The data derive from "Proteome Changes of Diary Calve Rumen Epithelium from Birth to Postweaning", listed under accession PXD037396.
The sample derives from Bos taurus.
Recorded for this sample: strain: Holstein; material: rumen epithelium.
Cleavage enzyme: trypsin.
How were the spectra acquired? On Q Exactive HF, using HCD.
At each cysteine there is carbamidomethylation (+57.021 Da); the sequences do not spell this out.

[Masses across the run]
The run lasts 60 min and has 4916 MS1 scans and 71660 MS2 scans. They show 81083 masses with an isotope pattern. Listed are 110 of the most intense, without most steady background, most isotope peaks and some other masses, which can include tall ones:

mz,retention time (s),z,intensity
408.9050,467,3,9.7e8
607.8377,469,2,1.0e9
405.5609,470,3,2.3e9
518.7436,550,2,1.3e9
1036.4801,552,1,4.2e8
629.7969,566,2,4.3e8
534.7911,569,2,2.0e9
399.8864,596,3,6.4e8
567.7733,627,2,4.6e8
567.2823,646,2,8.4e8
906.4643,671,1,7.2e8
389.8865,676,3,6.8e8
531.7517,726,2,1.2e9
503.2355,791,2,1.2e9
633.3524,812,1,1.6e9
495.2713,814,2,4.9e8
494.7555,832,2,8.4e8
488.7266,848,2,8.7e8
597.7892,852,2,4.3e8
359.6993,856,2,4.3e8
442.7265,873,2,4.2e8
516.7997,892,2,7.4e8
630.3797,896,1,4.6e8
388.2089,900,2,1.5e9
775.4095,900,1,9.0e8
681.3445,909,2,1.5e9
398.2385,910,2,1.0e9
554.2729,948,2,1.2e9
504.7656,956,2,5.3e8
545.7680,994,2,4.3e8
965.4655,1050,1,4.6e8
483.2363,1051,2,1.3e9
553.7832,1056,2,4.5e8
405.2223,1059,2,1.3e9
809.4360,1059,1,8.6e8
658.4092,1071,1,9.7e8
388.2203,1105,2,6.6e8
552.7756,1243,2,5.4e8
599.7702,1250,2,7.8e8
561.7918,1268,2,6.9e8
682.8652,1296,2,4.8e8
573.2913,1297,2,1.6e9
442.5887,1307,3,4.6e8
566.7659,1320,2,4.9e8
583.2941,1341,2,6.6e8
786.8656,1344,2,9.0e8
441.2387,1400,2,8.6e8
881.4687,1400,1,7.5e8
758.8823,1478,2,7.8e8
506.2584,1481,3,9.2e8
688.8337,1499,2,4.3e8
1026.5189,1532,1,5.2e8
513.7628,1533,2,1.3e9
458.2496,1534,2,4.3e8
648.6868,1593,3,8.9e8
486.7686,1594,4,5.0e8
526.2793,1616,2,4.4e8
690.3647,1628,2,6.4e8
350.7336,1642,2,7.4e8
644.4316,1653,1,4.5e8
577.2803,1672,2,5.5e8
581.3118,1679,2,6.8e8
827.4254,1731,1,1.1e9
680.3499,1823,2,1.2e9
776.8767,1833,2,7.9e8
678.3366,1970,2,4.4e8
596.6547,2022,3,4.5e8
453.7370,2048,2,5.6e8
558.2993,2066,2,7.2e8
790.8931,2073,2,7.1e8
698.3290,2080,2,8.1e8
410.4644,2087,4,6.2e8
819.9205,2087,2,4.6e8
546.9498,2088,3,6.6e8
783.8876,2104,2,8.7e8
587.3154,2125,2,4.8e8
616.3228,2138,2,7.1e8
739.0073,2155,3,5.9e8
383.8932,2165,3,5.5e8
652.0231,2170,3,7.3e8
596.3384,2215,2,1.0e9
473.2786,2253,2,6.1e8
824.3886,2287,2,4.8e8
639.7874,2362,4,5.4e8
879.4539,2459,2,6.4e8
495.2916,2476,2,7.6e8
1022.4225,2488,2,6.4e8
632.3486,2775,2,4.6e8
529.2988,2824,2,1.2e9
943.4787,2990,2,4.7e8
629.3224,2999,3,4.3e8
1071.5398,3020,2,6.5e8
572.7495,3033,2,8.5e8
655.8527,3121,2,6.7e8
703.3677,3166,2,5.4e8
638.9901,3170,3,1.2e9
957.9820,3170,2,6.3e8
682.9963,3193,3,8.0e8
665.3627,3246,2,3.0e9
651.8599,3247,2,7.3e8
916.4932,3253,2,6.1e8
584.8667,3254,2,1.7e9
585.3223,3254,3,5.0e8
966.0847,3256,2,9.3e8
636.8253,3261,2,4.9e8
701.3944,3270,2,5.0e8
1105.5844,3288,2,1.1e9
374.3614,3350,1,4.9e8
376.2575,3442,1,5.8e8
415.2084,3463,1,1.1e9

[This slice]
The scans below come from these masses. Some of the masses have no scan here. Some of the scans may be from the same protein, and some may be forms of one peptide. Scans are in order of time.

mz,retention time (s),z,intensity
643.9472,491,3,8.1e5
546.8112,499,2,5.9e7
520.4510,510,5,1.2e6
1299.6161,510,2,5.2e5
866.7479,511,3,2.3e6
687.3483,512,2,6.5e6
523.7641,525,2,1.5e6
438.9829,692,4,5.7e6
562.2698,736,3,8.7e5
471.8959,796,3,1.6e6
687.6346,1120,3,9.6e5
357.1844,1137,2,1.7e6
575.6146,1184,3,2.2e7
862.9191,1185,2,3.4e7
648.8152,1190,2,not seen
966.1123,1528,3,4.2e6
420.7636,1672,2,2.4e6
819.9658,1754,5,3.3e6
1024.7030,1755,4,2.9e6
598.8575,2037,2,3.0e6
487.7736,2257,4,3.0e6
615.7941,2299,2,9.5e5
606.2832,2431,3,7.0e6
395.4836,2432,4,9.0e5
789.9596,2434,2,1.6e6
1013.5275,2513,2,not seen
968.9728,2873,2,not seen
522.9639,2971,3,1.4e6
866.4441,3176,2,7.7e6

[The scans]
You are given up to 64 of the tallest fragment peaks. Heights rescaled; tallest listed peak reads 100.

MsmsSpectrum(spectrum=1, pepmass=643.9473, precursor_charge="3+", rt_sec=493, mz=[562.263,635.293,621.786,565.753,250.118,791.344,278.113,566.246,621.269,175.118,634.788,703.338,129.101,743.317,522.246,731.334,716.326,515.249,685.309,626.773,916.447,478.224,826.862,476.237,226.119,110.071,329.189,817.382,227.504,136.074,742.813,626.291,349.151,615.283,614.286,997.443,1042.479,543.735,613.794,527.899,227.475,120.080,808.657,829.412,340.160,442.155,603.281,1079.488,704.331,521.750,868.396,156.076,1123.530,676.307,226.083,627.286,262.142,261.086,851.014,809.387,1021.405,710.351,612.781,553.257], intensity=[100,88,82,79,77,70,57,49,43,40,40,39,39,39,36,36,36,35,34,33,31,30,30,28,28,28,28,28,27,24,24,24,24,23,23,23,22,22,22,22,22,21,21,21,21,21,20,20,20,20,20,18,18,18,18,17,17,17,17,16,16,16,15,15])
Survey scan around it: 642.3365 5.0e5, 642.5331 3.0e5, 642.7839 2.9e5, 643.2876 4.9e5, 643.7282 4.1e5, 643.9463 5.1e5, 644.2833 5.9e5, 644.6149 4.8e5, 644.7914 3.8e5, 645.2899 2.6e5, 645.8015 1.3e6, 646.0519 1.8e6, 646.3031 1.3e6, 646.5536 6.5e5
Peptide matches: {"NYAPDEDKEHQEANNR": 0.99}
What each peak is: 110.071 (Imm-H), 136.074 (Imm-Y), 175.118 (y1), 250.118 (a2), 261.086 (b2-NH3), 278.113 (b2), 349.151 (b3), 527.899 (y13+++), 603.281 (y5), 676.307 (y11-H2O++), 685.309 (y11++), 731.334 (y6), 742.813 (y12++), 743.317 (y12++ M+1), 791.344 (y13++), 826.862 (y14++), 868.396 (y7), 997.443 (y8)

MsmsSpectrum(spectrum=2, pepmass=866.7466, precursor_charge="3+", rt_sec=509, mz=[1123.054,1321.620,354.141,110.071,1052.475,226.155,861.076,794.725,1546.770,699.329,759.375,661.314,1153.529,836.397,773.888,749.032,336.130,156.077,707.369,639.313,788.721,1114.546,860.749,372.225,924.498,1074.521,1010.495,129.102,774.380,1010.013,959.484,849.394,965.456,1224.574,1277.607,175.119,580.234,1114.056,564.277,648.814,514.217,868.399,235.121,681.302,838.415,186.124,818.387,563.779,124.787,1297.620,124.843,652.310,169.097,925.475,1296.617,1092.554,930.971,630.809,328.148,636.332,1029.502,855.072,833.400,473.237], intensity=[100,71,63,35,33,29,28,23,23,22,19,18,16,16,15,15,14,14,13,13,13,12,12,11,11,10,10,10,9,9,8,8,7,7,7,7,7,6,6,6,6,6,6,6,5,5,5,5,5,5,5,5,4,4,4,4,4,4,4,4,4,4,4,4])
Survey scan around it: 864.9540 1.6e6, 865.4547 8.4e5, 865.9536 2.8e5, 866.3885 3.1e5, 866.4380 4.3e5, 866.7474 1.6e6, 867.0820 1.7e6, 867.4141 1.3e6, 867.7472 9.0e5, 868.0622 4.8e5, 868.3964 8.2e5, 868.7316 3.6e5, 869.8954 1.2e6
Peptide matches: {"TDHPETGEGKPKPATSEEASSTSVR": 0.99}
What each peak is: 110.071 (Imm-H), 169.097 (internal-PA), 175.119 (y1), 186.124 (internal-GK), 226.155 (internal-KP), 235.121 (internal-HP), 328.148 (internal-PET), 336.130 (b3-H2O), 354.141 (b3), 514.217 (internal-PETGE), 580.234 (b5), 630.809 (b12-NH3++), 636.332 (y6), 639.313 (b12++), 652.310 (y13-H2O++), 661.314 (y13++), 707.369 (y7), 773.888 (b15++), 794.725 (y23+++), 818.387 (y8-H2O), 836.397 (y8), 860.749 (prec-H2O+++), 861.076 (prec-NH3+++), 930.971 (y18++), 959.484 (y19++), 965.456 (y9), 1010.013 (y20++), 1052.475 (b10), 1074.521 (y21++), 1114.056 (y22-H2O++), 1114.546 (y22-NH3++), 1123.054 (y22++), 1153.529 (y11), 1224.574 (y12), 1277.607 (b12), 1321.620 (y13), 1546.770 (b15)

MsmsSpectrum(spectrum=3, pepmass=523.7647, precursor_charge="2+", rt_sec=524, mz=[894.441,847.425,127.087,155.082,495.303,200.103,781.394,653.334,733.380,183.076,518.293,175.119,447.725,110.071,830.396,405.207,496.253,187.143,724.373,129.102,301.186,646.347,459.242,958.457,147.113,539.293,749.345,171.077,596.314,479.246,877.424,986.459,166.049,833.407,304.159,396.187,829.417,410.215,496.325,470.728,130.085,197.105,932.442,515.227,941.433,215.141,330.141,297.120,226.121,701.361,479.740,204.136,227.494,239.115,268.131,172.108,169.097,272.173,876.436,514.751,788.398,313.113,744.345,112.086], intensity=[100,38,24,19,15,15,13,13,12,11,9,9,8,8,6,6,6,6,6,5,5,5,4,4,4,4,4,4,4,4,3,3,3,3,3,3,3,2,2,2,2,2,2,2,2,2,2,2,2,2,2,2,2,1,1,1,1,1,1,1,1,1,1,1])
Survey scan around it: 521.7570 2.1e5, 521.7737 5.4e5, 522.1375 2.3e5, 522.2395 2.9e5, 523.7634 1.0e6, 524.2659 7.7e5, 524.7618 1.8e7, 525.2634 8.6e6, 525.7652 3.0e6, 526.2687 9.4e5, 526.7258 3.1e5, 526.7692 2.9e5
Peptide matches: {"AQNSQLTER": 0.99}
What each peak is: 112.086 (Imm-R-NH3), 172.108 (a2), 175.119 (y1), 183.076 (b2-NH3), 200.103 (b2), 297.120 (b3-NH3), 304.159 (y2), 330.141 (internal-QNS), 405.207 (y3), 479.246 (y8-H2O++), 479.740 (y8-NH3++), 514.751 (prec-H2O++), 518.293 (y4), 646.347 (y5), 733.380 (y6), 829.417 (y7-H2O), 830.396 (y7-NH3), 847.425 (y7), 958.457 (y8-NH3)

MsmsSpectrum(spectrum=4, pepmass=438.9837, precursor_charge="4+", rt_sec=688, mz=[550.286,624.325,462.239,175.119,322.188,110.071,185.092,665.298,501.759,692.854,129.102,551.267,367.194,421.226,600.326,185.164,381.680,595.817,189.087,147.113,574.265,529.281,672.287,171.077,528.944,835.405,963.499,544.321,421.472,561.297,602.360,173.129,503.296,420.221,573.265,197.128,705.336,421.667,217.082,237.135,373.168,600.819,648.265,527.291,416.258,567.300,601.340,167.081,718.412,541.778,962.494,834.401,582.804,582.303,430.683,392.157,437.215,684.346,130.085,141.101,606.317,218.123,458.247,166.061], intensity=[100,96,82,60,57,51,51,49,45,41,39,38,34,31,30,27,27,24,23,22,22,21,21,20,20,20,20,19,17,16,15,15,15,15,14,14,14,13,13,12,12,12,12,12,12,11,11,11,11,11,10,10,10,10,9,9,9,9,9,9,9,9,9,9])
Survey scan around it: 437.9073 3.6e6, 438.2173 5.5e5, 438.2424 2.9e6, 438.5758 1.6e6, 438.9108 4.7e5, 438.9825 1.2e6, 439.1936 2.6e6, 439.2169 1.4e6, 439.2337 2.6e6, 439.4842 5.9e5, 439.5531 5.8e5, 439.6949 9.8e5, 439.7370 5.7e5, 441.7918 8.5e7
Peptide matches: {"APSIHGGSGGR[Methyl]GVSVSSAR": 0.80, "other": 0.20}
What each peak is: 110.071 (Imm-H), 141.101 (a2), 175.119 (y1), 420.221 (y4), 421.226 (y18++++), 462.239 (y15+++), 528.944 (y17+++), 529.281 (y17+++ M+1), 561.297 (y18+++), 567.300 (y12++), 595.817 (y13++), 606.317 (y6), 624.325 (y14++), 684.346 (y15-NH3++), 692.854 (y15++)

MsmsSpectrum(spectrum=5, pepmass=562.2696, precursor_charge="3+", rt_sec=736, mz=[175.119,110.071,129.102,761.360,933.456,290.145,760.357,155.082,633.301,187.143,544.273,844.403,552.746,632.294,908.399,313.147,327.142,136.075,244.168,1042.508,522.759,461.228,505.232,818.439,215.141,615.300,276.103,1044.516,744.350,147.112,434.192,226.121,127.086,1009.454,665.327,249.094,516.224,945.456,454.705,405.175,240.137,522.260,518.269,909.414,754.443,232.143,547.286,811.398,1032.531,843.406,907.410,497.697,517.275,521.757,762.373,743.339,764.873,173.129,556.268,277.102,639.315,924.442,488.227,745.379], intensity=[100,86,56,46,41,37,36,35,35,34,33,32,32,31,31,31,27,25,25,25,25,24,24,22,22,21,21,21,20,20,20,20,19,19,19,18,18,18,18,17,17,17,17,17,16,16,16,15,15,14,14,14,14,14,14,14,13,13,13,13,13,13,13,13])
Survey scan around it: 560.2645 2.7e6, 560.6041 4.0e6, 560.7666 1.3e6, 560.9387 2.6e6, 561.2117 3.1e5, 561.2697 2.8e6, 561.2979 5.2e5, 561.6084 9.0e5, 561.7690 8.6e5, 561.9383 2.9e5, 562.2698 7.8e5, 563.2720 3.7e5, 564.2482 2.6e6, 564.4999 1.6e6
Peptide matches: {"HSQYHVDASLEKDR": 0.99}
What each peak is: 110.071 (Imm-H), 136.075 (Imm-Y), 175.119 (y1), 290.145 (y2), 327.142 (b5++), 434.192 (b7++), 488.227 (a4), 516.224 (b4), 547.286 (y4), 556.268 (prec-H2O+++), 818.439 (y7), 933.456 (y8), 1032.531 (y9)

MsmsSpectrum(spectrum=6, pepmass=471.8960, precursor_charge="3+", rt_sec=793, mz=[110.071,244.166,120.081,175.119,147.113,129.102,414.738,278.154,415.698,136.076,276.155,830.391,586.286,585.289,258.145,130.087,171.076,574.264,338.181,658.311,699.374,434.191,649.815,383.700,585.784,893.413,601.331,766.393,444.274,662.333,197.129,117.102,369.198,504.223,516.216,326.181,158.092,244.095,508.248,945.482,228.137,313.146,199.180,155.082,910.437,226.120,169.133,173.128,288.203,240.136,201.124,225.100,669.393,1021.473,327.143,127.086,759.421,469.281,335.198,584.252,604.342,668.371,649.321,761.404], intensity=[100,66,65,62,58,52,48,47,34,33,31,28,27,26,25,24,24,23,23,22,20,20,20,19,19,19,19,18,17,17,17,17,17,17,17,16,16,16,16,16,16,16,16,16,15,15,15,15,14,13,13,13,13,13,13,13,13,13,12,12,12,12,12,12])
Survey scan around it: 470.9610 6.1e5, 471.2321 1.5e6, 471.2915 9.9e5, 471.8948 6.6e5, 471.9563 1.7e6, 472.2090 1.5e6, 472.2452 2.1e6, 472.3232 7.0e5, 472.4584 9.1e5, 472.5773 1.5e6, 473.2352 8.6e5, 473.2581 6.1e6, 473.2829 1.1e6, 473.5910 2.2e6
Compared with scan 5, the neutral mass is about 271.12 Da lighter. The peaks in common include scan 5's b4, b5++ and b7++. Shifted by that mass: scan 5's y8 to 662.333 (y6 here), y9 to 761.404 (y7 here).
Peptide matches: {"HSQYHVDASLEK": 0.99}
What each peak is: 110.071 (Imm-H), 129.102 (y1-H2O), 130.087 (y1-NH3), 136.076 (Imm-Y), 147.113 (y1), 225.100 (b2), 258.145 (y2-H2O), 276.155 (y2), 327.143 (b5++), 434.191 (b7++), 504.223 (b9-H2O++), 516.216 (b4), 586.286 (y10-H2O++), 662.333 (y6), 761.404 (y7)

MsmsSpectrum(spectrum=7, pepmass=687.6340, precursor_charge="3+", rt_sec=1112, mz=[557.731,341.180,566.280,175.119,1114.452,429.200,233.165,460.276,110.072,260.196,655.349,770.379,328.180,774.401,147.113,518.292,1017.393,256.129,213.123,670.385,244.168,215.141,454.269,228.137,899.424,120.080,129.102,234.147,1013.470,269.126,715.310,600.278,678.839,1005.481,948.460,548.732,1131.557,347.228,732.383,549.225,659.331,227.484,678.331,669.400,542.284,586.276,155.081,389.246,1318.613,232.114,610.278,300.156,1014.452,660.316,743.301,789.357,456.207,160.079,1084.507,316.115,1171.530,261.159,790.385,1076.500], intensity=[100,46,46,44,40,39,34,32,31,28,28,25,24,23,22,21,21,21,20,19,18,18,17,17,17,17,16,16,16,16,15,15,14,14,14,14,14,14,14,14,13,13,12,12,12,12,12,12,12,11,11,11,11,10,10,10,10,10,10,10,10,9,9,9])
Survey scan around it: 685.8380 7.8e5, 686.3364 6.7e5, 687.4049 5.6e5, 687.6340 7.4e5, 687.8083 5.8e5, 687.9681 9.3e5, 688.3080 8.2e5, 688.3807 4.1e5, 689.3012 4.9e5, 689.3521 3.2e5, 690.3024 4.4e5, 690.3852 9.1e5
Peptide matches: {"MTNHCVFSANEDHETIR": 0.99}
What each peak is: 110.072 (Imm-H), 120.080 (Imm-F), 175.119 (y1), 328.180 (y5++), 389.246 (y3), 518.292 (y4), 586.276 (y10++), 610.278 (y15+++), 655.349 (y5), 743.301 (b6), 770.379 (y6), 789.357 (y13++), 899.424 (y7), 1013.470 (y8), 1084.507 (y9), 1171.530 (y10), 1318.613 (y11)

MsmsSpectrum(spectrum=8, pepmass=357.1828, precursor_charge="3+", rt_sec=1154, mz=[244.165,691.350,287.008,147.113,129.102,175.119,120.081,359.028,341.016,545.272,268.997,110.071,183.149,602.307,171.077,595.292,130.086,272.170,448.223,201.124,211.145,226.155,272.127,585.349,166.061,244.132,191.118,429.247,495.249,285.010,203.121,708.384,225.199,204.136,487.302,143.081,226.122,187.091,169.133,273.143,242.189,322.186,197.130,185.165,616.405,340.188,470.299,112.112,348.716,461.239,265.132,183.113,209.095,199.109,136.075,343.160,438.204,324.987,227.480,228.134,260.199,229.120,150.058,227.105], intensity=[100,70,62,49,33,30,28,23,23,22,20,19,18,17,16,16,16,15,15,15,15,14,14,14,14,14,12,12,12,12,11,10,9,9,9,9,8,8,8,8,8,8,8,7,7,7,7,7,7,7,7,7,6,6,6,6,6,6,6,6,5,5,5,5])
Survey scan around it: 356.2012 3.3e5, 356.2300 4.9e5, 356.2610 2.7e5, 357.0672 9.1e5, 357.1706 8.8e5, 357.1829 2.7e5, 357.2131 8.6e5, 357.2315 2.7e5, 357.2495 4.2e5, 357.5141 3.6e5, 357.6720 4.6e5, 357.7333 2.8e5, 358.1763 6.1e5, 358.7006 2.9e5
Peptide matches: {"QETLGHEPR isolated at M+3": 0.60, "other": 0.40}
What each peak is: 110.071 (Imm-H), 175.119 (y1), 272.170 (y2), 438.204 (b8-NH3++), 595.292 (y5), 691.350 (y6-NH3), 708.384 (y6)

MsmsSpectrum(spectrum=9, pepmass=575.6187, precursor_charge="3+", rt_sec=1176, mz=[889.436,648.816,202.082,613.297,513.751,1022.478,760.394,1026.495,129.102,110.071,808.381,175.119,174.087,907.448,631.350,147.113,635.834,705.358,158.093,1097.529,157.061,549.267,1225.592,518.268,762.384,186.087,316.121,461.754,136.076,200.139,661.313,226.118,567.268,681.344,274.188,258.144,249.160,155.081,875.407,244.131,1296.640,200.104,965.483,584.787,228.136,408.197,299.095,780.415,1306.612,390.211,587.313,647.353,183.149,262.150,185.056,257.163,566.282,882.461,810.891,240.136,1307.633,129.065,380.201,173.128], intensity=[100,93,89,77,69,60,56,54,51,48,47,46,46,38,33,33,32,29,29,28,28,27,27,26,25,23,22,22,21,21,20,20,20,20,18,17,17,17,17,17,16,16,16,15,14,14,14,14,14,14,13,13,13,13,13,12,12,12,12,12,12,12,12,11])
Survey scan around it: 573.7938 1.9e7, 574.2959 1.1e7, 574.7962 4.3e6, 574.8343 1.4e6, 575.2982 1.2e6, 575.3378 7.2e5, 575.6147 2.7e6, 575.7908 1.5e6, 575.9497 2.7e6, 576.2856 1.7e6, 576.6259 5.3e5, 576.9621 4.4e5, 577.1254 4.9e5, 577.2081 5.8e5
Peptide matches: {"NSNLAGAAHEELQQSR": 0.99}
What each peak is: 110.071 (Imm-H), 129.065 (internal-AG), 158.093 (y1-NH3), 174.087 (a2), 175.119 (y1), 185.056 (b2-NH3), 200.104 (internal-AGA), 202.082 (b2), 262.150 (y2), 299.095 (b3-NH3), 316.121 (b3), 390.211 (y3), 513.751 (y8++), 518.268 (y4), 549.267 (y9++), 584.787 (y10++), 613.297 (y11++), 631.350 (y5), 648.816 (y12++), 705.358 (y13++), 760.394 (y6), 762.384 (y14++), 889.436 (y7), 1026.495 (y8), 1097.529 (y9), 1225.592 (y11), 1296.640 (y12)

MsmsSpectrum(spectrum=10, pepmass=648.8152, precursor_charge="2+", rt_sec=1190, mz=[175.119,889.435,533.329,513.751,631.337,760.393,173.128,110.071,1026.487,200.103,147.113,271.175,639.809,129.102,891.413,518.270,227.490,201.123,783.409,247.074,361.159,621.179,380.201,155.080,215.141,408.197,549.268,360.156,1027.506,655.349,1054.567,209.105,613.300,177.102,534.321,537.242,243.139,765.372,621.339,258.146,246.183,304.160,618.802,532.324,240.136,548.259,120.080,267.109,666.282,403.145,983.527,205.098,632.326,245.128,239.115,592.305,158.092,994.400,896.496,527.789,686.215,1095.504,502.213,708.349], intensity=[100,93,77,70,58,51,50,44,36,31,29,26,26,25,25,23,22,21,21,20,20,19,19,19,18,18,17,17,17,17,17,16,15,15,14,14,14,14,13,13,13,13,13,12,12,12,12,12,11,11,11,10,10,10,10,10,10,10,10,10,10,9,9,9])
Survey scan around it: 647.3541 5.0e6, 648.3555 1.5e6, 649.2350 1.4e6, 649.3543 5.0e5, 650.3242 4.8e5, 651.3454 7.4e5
Relative to scan 9, the neutral mass is about 428.22 Da lighter. Shared peaks include scan 9's y1, y4, y6, y7, y8, y8++, y9++ and y11++.
Peptide matches: {"AGAAHEELQQSR": 0.99}
What each peak is: 110.071 (Imm-H), 158.092 (y1-NH3), 175.119 (y1), 200.103 (b3), 380.201 (a5), 408.197 (b5), 513.751 (y8++), 518.270 (y4), 537.242 (b6), 549.268 (y9++), 613.300 (y11++), 639.809 (prec-H2O++), 666.282 (b7), 760.393 (y6), 889.435 (y7), 1026.487 (y8)

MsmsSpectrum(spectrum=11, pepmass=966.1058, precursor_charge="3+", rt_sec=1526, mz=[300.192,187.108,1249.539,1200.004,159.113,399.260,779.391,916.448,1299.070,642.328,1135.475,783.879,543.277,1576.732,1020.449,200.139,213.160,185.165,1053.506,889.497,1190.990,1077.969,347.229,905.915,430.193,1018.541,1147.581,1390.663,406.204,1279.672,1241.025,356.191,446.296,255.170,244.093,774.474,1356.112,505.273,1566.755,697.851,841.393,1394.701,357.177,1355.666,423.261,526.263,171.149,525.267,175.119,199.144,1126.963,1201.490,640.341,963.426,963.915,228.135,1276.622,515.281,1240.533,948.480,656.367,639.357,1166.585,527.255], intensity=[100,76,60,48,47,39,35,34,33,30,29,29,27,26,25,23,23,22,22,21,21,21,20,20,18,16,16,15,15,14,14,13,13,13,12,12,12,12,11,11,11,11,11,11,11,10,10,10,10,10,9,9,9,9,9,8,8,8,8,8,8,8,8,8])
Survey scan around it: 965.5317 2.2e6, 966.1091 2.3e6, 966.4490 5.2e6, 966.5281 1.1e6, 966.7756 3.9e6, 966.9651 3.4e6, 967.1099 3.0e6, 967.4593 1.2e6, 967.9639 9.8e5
Peptide matches: {"SVIVVEDDNDEDGDDLLHHHHVSGSR": 0.99}
What each peak is: 159.113 (a2), 171.149 (internal-VV-CO), 175.119 (y1), 185.165 (internal-VI-CO), 187.108 (b2), 199.144 (internal-VV), 213.160 (internal-VI), 300.192 (b3), 399.260 (b4), 406.204 (y4), 505.273 (y5), 525.267 (internal-LHHH), 527.255 (y9++), 640.341 (y11++), 642.328 (y6), 697.851 (y12++), 779.391 (y7), 783.879 (y14++), 841.393 (y15++), 905.915 (y16++), 916.448 (y8), 963.426 (y17++), 1020.449 (y18++), 1053.506 (y9), 1077.969 (y19++), 1126.963 (y20-NH3++), 1135.475 (y20++), 1166.585 (y10), 1190.990 (y21-H2O++), 1200.004 (y21++), 1240.533 (y22-H2O++), 1241.025 (y22-NH3++), 1249.539 (y22++), 1279.672 (y11), 1299.070 (y23++), 1394.701 (y12), 1566.755 (y14)

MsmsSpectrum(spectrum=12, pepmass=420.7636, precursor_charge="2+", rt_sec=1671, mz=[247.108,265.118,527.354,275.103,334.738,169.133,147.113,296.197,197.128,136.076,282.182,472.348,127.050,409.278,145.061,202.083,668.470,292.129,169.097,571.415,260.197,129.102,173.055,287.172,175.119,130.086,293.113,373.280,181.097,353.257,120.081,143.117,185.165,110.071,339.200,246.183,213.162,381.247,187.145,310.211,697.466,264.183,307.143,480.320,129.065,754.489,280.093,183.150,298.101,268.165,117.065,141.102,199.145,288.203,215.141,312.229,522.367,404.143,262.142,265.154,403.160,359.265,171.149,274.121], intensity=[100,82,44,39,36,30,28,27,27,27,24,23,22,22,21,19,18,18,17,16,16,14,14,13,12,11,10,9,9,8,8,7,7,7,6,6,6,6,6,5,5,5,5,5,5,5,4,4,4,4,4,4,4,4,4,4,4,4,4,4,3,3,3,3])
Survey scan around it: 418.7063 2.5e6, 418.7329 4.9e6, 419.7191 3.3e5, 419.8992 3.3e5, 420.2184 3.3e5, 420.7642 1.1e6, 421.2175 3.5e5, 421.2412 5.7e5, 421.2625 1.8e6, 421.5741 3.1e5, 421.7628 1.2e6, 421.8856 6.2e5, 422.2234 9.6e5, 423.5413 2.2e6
Peptide matches: {"GDPVVILK": 0.99}
What each peak is: 129.102 (y1-H2O), 130.086 (y1-NH3), 145.061 (a2), 147.113 (y1), 173.055 (b2), 260.197 (y2), 296.197 (internal-PVV), 312.229 (internal-VVI), 334.738 (y6++), 373.280 (y3), 409.278 (internal-PVVI), 472.348 (y4), 522.367 (internal-PVVIL), 571.415 (y5), 668.470 (y6)

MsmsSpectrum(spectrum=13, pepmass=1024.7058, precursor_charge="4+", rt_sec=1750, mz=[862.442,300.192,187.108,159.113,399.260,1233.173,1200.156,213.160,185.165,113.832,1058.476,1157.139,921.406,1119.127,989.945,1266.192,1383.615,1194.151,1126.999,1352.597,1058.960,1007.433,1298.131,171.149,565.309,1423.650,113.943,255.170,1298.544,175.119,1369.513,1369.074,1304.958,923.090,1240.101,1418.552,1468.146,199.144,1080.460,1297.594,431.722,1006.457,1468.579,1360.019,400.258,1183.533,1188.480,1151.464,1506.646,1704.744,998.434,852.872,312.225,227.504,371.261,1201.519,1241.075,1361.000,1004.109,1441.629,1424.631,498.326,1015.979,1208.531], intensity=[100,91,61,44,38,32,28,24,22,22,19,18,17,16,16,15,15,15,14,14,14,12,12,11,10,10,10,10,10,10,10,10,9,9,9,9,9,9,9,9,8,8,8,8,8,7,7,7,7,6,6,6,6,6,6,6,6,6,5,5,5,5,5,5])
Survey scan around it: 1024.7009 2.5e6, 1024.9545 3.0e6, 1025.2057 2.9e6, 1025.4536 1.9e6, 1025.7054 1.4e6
Peptide matches: {"SVIVVEDDNDEDGDDLLHHHHGSHAGSSSGDPAEYNLR": 0.99}
What each peak is: 159.113 (a2), 171.149 (internal-VV-CO), 175.119 (y1), 185.165 (internal-VI-CO), 187.108 (b2), 199.144 (internal-VV), 213.160 (internal-VI), 300.192 (b3), 312.225 (internal-VIV), 399.260 (b4), 431.722 (y7++), 498.326 (b5), 565.309 (y4), 852.872 (y17++), 862.442 (y7), 921.406 (y18++), 989.945 (y19++), 1004.109 (y28+++), 1058.476 (y20++), 1080.460 (y30+++), 1126.999 (y21++), 1157.139 (y32+++), 1183.533 (y22++), 1200.156 (y33+++), 1208.531 (y11), 1233.173 (y34+++), 1240.101 (y23++), 1266.192 (y35+++), 1297.594 (y24++), 1352.597 (y13), 1383.615 (y26++), 1423.650 (y14), 1704.744 (y17)

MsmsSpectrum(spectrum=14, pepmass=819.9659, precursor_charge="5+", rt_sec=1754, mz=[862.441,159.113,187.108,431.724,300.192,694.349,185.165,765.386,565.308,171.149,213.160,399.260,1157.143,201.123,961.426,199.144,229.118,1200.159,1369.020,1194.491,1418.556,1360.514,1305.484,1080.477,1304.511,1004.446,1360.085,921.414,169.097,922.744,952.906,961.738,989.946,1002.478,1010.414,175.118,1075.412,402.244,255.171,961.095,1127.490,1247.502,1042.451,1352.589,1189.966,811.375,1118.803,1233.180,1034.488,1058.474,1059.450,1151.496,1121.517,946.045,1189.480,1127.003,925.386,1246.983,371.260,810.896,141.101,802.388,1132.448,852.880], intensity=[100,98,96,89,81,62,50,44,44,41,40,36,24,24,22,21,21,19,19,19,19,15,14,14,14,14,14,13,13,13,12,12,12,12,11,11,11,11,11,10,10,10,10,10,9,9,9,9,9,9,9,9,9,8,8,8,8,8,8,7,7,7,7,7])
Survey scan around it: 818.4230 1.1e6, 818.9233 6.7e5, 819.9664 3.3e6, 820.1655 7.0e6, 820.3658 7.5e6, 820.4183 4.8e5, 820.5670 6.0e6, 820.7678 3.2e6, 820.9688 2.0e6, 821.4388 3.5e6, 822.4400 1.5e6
The same neutral mass as scan 13, in a different charge state and at about the same time. Shared peaks include that scan's y17++, y18++, y19++, y20++, y21++, y32+++, y33+++ and y34+++.
Peptide matches: {"SVIVVEDDNDEDGDDLLHHHHGSHAGSSSGDPAEYNLR": 0.99}
What each peak is: 159.113 (a2), 169.097 (b2-H2O), 171.149 (internal-VV-CO), 175.118 (y1), 185.165 (internal-VI-CO), 187.108 (b2), 199.144 (internal-VV), 201.123 (internal-VE-CO), 213.160 (internal-VI), 229.118 (internal-VE), 300.192 (b3), 399.260 (b4), 402.244 (y3), 431.724 (y7++), 565.308 (y4), 694.349 (y5), 765.386 (y6), 852.880 (y17++), 862.441 (y7), 921.414 (y18++), 922.744 (y26+++), 961.095 (y27+++), 961.426 (y27+++ M+1), 989.946 (y19++), 1034.488 (y9), 1042.451 (y29+++), 1058.474 (y20++), 1059.450 (b19++), 1118.803 (y31+++), 1121.517 (y10), 1127.003 (y21++), 1157.143 (y32+++), 1200.159 (y33+++), 1233.180 (y34+++), 1352.589 (y13)

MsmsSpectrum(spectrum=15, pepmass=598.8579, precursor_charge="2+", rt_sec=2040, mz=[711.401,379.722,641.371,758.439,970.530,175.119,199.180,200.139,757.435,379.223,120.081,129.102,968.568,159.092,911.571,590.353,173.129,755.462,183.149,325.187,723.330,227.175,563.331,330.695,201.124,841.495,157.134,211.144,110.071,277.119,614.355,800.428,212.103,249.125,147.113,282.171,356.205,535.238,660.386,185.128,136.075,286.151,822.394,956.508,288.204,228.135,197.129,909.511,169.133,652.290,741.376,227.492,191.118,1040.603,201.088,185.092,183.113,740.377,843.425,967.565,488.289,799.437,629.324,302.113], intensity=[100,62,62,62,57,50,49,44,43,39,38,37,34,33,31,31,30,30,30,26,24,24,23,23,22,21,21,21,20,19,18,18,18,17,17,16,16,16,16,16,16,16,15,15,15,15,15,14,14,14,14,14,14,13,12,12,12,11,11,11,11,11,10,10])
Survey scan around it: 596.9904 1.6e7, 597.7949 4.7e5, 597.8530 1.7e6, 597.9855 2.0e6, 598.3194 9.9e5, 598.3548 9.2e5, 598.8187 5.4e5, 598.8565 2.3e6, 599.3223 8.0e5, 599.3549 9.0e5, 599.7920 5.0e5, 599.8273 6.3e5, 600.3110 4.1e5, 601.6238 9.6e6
Peptide matches: {"REPLSLVNLR": 0.70, "IIESLPQIQR": 0.05, "other": 0.25}
What each peak is for the leading candidate: 175.119 (y1), 286.151 (b2), 288.204 (y2), 590.353 (prec-NH3++), 909.511 (b8), 911.571 (y8), 1040.603 (y9)

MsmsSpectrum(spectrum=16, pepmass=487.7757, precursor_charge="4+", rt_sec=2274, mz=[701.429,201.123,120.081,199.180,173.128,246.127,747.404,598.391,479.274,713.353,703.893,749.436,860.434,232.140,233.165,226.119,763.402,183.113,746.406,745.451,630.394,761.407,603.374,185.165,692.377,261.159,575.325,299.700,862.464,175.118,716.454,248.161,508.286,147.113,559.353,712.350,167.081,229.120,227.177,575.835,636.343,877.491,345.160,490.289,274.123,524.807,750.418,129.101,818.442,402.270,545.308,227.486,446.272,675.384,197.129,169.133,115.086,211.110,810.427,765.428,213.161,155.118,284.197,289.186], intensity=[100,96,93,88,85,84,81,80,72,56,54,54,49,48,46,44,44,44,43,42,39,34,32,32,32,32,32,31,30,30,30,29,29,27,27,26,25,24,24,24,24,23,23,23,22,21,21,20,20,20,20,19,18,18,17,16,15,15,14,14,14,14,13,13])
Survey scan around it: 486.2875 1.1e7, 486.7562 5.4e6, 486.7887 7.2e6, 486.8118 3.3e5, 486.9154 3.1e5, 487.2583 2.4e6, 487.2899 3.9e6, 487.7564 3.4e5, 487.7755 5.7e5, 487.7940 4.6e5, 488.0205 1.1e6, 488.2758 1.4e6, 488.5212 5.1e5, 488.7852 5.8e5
Peptide matches: {"LSLNNGSITHLVVRPDGR": 0.90}
What each peak is: 173.128 (a2), 175.118 (y1), 183.113 (b2-H2O), 201.123 (b2), 232.140 (y2), 524.807 (y9++), 575.325 (y10++), 675.384 (y12++), 703.893 (y13++)

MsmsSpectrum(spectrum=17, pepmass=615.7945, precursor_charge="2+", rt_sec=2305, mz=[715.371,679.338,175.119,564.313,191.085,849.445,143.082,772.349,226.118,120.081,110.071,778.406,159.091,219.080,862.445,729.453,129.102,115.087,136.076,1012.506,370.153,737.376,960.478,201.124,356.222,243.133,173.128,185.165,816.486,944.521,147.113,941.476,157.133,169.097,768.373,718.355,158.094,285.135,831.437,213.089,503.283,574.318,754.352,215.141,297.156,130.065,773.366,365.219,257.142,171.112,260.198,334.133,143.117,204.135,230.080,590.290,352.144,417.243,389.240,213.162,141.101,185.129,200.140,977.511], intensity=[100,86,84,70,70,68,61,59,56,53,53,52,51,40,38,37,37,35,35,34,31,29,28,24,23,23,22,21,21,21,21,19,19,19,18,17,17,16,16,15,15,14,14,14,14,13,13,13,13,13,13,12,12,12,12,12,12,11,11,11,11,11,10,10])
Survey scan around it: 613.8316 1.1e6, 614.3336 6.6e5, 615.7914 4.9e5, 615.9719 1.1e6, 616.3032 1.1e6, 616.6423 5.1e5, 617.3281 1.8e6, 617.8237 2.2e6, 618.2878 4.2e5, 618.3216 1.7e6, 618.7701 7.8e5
Peptide matches: {"SMAGFYANLEK": 0.99}
What each peak is: 120.081 (Imm-F), 129.102 (y1-H2O), 136.076 (Imm-Y), 147.113 (y1), 191.085 (a2), 219.080 (b2), 389.240 (y3), 503.283 (y4), 574.318 (y5), 737.376 (y6), 941.476 (y8), 1012.506 (y9)
Likely interfering peptide: KYYSTEPQAVDFLER, 3+, precursor 615.97. Ions: 175.119 (y1), 417.243 (y3), 564.313 (y4), 679.338 (y5), 772.349 (b6), 778.406 (y6), 849.445 (y7), 977.511 (y8)

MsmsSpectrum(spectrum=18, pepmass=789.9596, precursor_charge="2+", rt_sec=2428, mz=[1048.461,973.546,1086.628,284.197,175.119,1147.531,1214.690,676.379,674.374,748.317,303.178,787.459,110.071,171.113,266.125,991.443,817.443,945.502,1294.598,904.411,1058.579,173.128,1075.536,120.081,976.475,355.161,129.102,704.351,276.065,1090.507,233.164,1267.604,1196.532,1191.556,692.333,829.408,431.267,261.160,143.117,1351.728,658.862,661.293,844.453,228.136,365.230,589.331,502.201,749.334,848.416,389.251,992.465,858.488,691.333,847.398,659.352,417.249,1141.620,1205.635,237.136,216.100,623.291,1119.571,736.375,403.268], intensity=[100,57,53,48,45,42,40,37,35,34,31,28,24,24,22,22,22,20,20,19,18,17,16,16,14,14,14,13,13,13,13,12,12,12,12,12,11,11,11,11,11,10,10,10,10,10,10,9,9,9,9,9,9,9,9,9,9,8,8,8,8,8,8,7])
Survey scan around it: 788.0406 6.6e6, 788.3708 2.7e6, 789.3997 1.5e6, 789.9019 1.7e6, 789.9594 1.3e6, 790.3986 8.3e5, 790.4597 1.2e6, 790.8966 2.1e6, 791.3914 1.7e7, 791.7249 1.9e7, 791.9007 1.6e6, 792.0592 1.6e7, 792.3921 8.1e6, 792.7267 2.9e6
Peptide matches: {"KVHQLWLSVEALR": 0.99}
What each peak is: 110.071 (Imm-H), 175.119 (y1), 365.230 (b3), 674.374 (y6), 676.379 (y11++), 787.459 (y7), 973.546 (y8), 1086.628 (y9), 1214.690 (y10), 1351.728 (y11)
Likely interfering peptide: EGSVM[Oxidation]LQIDVDTVR, 2+, precursor 789.40. Ions: 589.331 (y5), 817.443 (y7), 945.502 (y8), 1058.579 (y9)

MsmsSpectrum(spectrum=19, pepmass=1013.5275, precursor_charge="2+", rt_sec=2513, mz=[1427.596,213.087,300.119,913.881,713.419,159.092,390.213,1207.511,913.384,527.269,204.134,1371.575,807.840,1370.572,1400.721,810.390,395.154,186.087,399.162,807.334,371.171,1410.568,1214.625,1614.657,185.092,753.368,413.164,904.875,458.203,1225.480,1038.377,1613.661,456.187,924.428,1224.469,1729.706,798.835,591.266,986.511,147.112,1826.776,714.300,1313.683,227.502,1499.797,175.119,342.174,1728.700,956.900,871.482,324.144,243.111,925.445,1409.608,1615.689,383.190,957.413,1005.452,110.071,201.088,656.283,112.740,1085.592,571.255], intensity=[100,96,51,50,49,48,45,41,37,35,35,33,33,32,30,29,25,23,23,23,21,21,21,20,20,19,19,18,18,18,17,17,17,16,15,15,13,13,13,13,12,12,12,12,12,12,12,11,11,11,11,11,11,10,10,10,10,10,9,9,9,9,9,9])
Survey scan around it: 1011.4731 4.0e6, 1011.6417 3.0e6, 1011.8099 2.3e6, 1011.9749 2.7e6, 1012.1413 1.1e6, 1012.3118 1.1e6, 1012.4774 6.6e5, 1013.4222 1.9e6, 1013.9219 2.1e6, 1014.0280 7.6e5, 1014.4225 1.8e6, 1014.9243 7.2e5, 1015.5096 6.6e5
Peptide matches: {"GQVGGQVSVEVDSAPGIDLAK": 0.99}
What each peak is: 147.112 (y1), 186.087 (b2), 342.174 (b4), 713.419 (y7), 871.482 (y9), 924.428 (b10-NH3), 986.511 (y10), 1085.592 (y11), 1214.625 (y12), 1313.683 (y13), 1400.721 (y14), 1499.797 (y15)

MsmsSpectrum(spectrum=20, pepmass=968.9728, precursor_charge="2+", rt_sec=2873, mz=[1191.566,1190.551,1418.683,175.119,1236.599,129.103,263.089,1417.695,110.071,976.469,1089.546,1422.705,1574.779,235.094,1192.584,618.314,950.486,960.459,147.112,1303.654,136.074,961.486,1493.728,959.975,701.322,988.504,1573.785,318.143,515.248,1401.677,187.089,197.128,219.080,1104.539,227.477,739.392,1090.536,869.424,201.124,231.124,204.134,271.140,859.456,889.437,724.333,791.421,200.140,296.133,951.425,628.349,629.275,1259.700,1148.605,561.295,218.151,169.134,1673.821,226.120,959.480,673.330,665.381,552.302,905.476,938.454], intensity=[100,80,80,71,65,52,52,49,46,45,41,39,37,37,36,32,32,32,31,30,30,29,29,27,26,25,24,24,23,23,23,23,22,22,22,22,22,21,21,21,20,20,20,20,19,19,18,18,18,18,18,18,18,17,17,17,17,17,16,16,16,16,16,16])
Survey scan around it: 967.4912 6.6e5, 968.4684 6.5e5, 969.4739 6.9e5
Peptide matches: {"KDAEAWFISQTEELNR": 0.90}
What each peak is: 175.119 (y1), 226.120 (b2-H2O), 515.248 (b5), 673.330 (a6), 701.322 (b6), 889.437 (y7), 959.975 (prec-H2O++), 960.459 (prec-NH3++), 961.486 (b8), 976.469 (y8), 1089.546 (y9), 1236.599 (y10), 1422.705 (y11), 1493.728 (y12)

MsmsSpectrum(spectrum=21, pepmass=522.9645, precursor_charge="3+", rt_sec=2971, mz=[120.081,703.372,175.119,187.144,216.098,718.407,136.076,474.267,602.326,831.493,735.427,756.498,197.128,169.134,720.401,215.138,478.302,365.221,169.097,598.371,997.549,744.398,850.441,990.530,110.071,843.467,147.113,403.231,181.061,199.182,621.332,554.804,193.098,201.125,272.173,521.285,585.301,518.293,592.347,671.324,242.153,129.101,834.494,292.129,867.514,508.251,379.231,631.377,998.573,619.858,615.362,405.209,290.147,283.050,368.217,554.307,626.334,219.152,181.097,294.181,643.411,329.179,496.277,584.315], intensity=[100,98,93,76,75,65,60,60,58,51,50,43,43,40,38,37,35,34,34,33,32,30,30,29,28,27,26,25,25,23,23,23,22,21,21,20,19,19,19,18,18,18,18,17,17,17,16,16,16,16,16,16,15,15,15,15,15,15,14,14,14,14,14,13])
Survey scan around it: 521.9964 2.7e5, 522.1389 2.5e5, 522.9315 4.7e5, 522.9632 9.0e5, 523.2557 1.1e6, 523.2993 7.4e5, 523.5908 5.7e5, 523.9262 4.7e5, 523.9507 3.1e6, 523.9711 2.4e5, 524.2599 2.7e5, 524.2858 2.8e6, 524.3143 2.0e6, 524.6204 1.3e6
Peptide matches: {"SQLLQYVHNLVPR": 0.99}
What each peak is: 110.071 (Imm-H), 136.076 (Imm-Y), 175.119 (y1), 216.098 (b2), 272.173 (y2), 329.179 (b3), 368.217 (y6++), 554.804 (y9-NH3++), 598.371 (y5), 619.858 (y10++), 718.407 (y6-NH3), 735.427 (y6), 834.494 (y7), 997.549 (y8)

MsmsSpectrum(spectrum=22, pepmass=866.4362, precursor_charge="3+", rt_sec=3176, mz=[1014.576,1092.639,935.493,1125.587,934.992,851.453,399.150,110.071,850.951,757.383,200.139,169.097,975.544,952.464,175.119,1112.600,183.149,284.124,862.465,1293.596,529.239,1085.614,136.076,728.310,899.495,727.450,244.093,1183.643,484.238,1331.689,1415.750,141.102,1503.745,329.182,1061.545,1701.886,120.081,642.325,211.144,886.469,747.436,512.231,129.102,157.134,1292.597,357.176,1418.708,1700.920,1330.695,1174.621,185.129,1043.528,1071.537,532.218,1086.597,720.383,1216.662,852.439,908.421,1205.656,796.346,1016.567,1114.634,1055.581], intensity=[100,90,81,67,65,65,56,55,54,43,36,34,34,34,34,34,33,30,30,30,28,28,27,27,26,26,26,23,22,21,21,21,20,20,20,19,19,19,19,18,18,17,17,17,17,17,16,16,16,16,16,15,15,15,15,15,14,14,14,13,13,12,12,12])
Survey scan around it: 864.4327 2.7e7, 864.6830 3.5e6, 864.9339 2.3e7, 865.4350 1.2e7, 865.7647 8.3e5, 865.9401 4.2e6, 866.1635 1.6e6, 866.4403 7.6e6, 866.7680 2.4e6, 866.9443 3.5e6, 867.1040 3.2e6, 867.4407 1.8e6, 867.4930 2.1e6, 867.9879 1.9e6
Peptide matches: {"GEGIVN[Deamidated]GTPEQVWDCVKPLAGTLR": 0.85, "other": 0.15}
What each peak is: 175.119 (y1), 244.093 (b3), 329.182 (a4), 357.176 (b4), 727.450 (y7), 886.469 (y15++), 934.992 (y16++), 935.493 (y16++ M+1), 1071.537 (y19++), 1114.634 (y10), 1415.750 (y12)

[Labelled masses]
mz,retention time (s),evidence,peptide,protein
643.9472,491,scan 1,NYAPDEDKEHQEANNR,ABCC3
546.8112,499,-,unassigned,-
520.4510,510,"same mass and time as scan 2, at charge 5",TDHPETGEGKPKPATSEEASSTSVR,IMMT
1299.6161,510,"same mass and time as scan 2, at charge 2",TDHPETGEGKPKPATSEEASSTSVR,IMMT
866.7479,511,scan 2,TDHPETGEGKPKPATSEEASSTSVR,IMMT
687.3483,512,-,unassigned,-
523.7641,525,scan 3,AQNSQLTER,RRBP1
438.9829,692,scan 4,APSIHGGSGGR[Methyl]GVSVSSAR (uncertain),"KRT19 (or a close relative), if the peptide is right"
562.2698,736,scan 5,HSQYHVDASLEKDR,PGAM5
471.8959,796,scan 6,HSQYHVDASLEK,PGAM5
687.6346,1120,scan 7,MTNHCVFSANEDHETIR,BZW2
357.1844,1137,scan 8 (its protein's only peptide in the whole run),QETLGHEPR isolated at M+3 (uncertain),"RBM45, if the peptide is right (rests on one peptide)"
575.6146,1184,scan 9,NSNLAGAAHEELQQSR,LMNA
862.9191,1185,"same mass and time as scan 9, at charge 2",NSNLAGAAHEELQQSR,LMNA
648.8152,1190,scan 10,AGAAHEELQQSR,LMNA
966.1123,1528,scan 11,SVIVVEDDNDEDGDDLLHHHHVSGSR,a variant or close relative of LMNA
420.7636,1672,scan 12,GDPVVILK,RRBP1
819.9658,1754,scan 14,SVIVVEDDNDEDGDDLLHHHHGSHAGSSSGDPAEYNLR,LMNA
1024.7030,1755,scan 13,SVIVVEDDNDEDGDDLLHHHHGSHAGSSSGDPAEYNLR,LMNA
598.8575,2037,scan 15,REPLSLVNLR (uncertain),"PGAM5, if the peptide is right"
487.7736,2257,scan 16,LSLNNGSITHLVVRPDGR,PGAM5
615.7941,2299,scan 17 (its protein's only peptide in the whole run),SMAGFYANLEK,STARD5 (rests on one peptide)
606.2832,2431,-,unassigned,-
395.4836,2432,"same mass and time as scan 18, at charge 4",KVHQLWLSVEALR,IMMT
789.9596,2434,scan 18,KVHQLWLSVEALR,IMMT
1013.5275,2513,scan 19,GQVGGQVSVEVDSAPGIDLAK,KRT19 (or a close relative)
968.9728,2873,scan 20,KDAEAWFISQTEELNR,KRT19 (or a close relative)
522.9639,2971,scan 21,SQLLQYVHNLVPR,MCM4
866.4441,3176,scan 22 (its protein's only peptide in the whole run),GEGIVN[Deamidated]GTPEQVWDCVKPLAGTLR,STARD5 (rests on one peptide)

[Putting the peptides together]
- Scans 2 and 18: 2 peptides of MICOS complex subunit MIC60 (IMMT, F1MXX0). These scans cover residues 160-184 and 549-561 of its 749 residues.
- Scans 3 and 12: 2 peptides of Ribosome binding protein 1 (RRBP1, F1MDC1). These scans cover residues 844-851 and 1100-1108 of its 1551 residues.
- Scans 5, 6 and 16: 3 peptides of Serine/threonine-protein phosphatase PGAM5, mitochondrial (PGAM5, E1BIE7). These scans cover residues 105-118 and 252-269 of its 289 residues. Scan 15 may belong here too.
- Scans 9, 10, 11, 13 and 14: 4 peptides of Prelamin-A/C (LMNA, A0AAA9SIS5) or of its close relatives.
- Scans 17 and 22: 2 peptides of StAR-related lipid transfer protein 5 (STARD5, A1A4M6). These scans cover residues 53-76 and 196-206 of its 213 residues.
- Scans 19 and 20: 2 peptides of Keratin, type I cytoskeletal 19 (KRT19, P08728). These scans cover residues 226-246 and 264-279 of its 399 residues. Scan 4 may belong here too.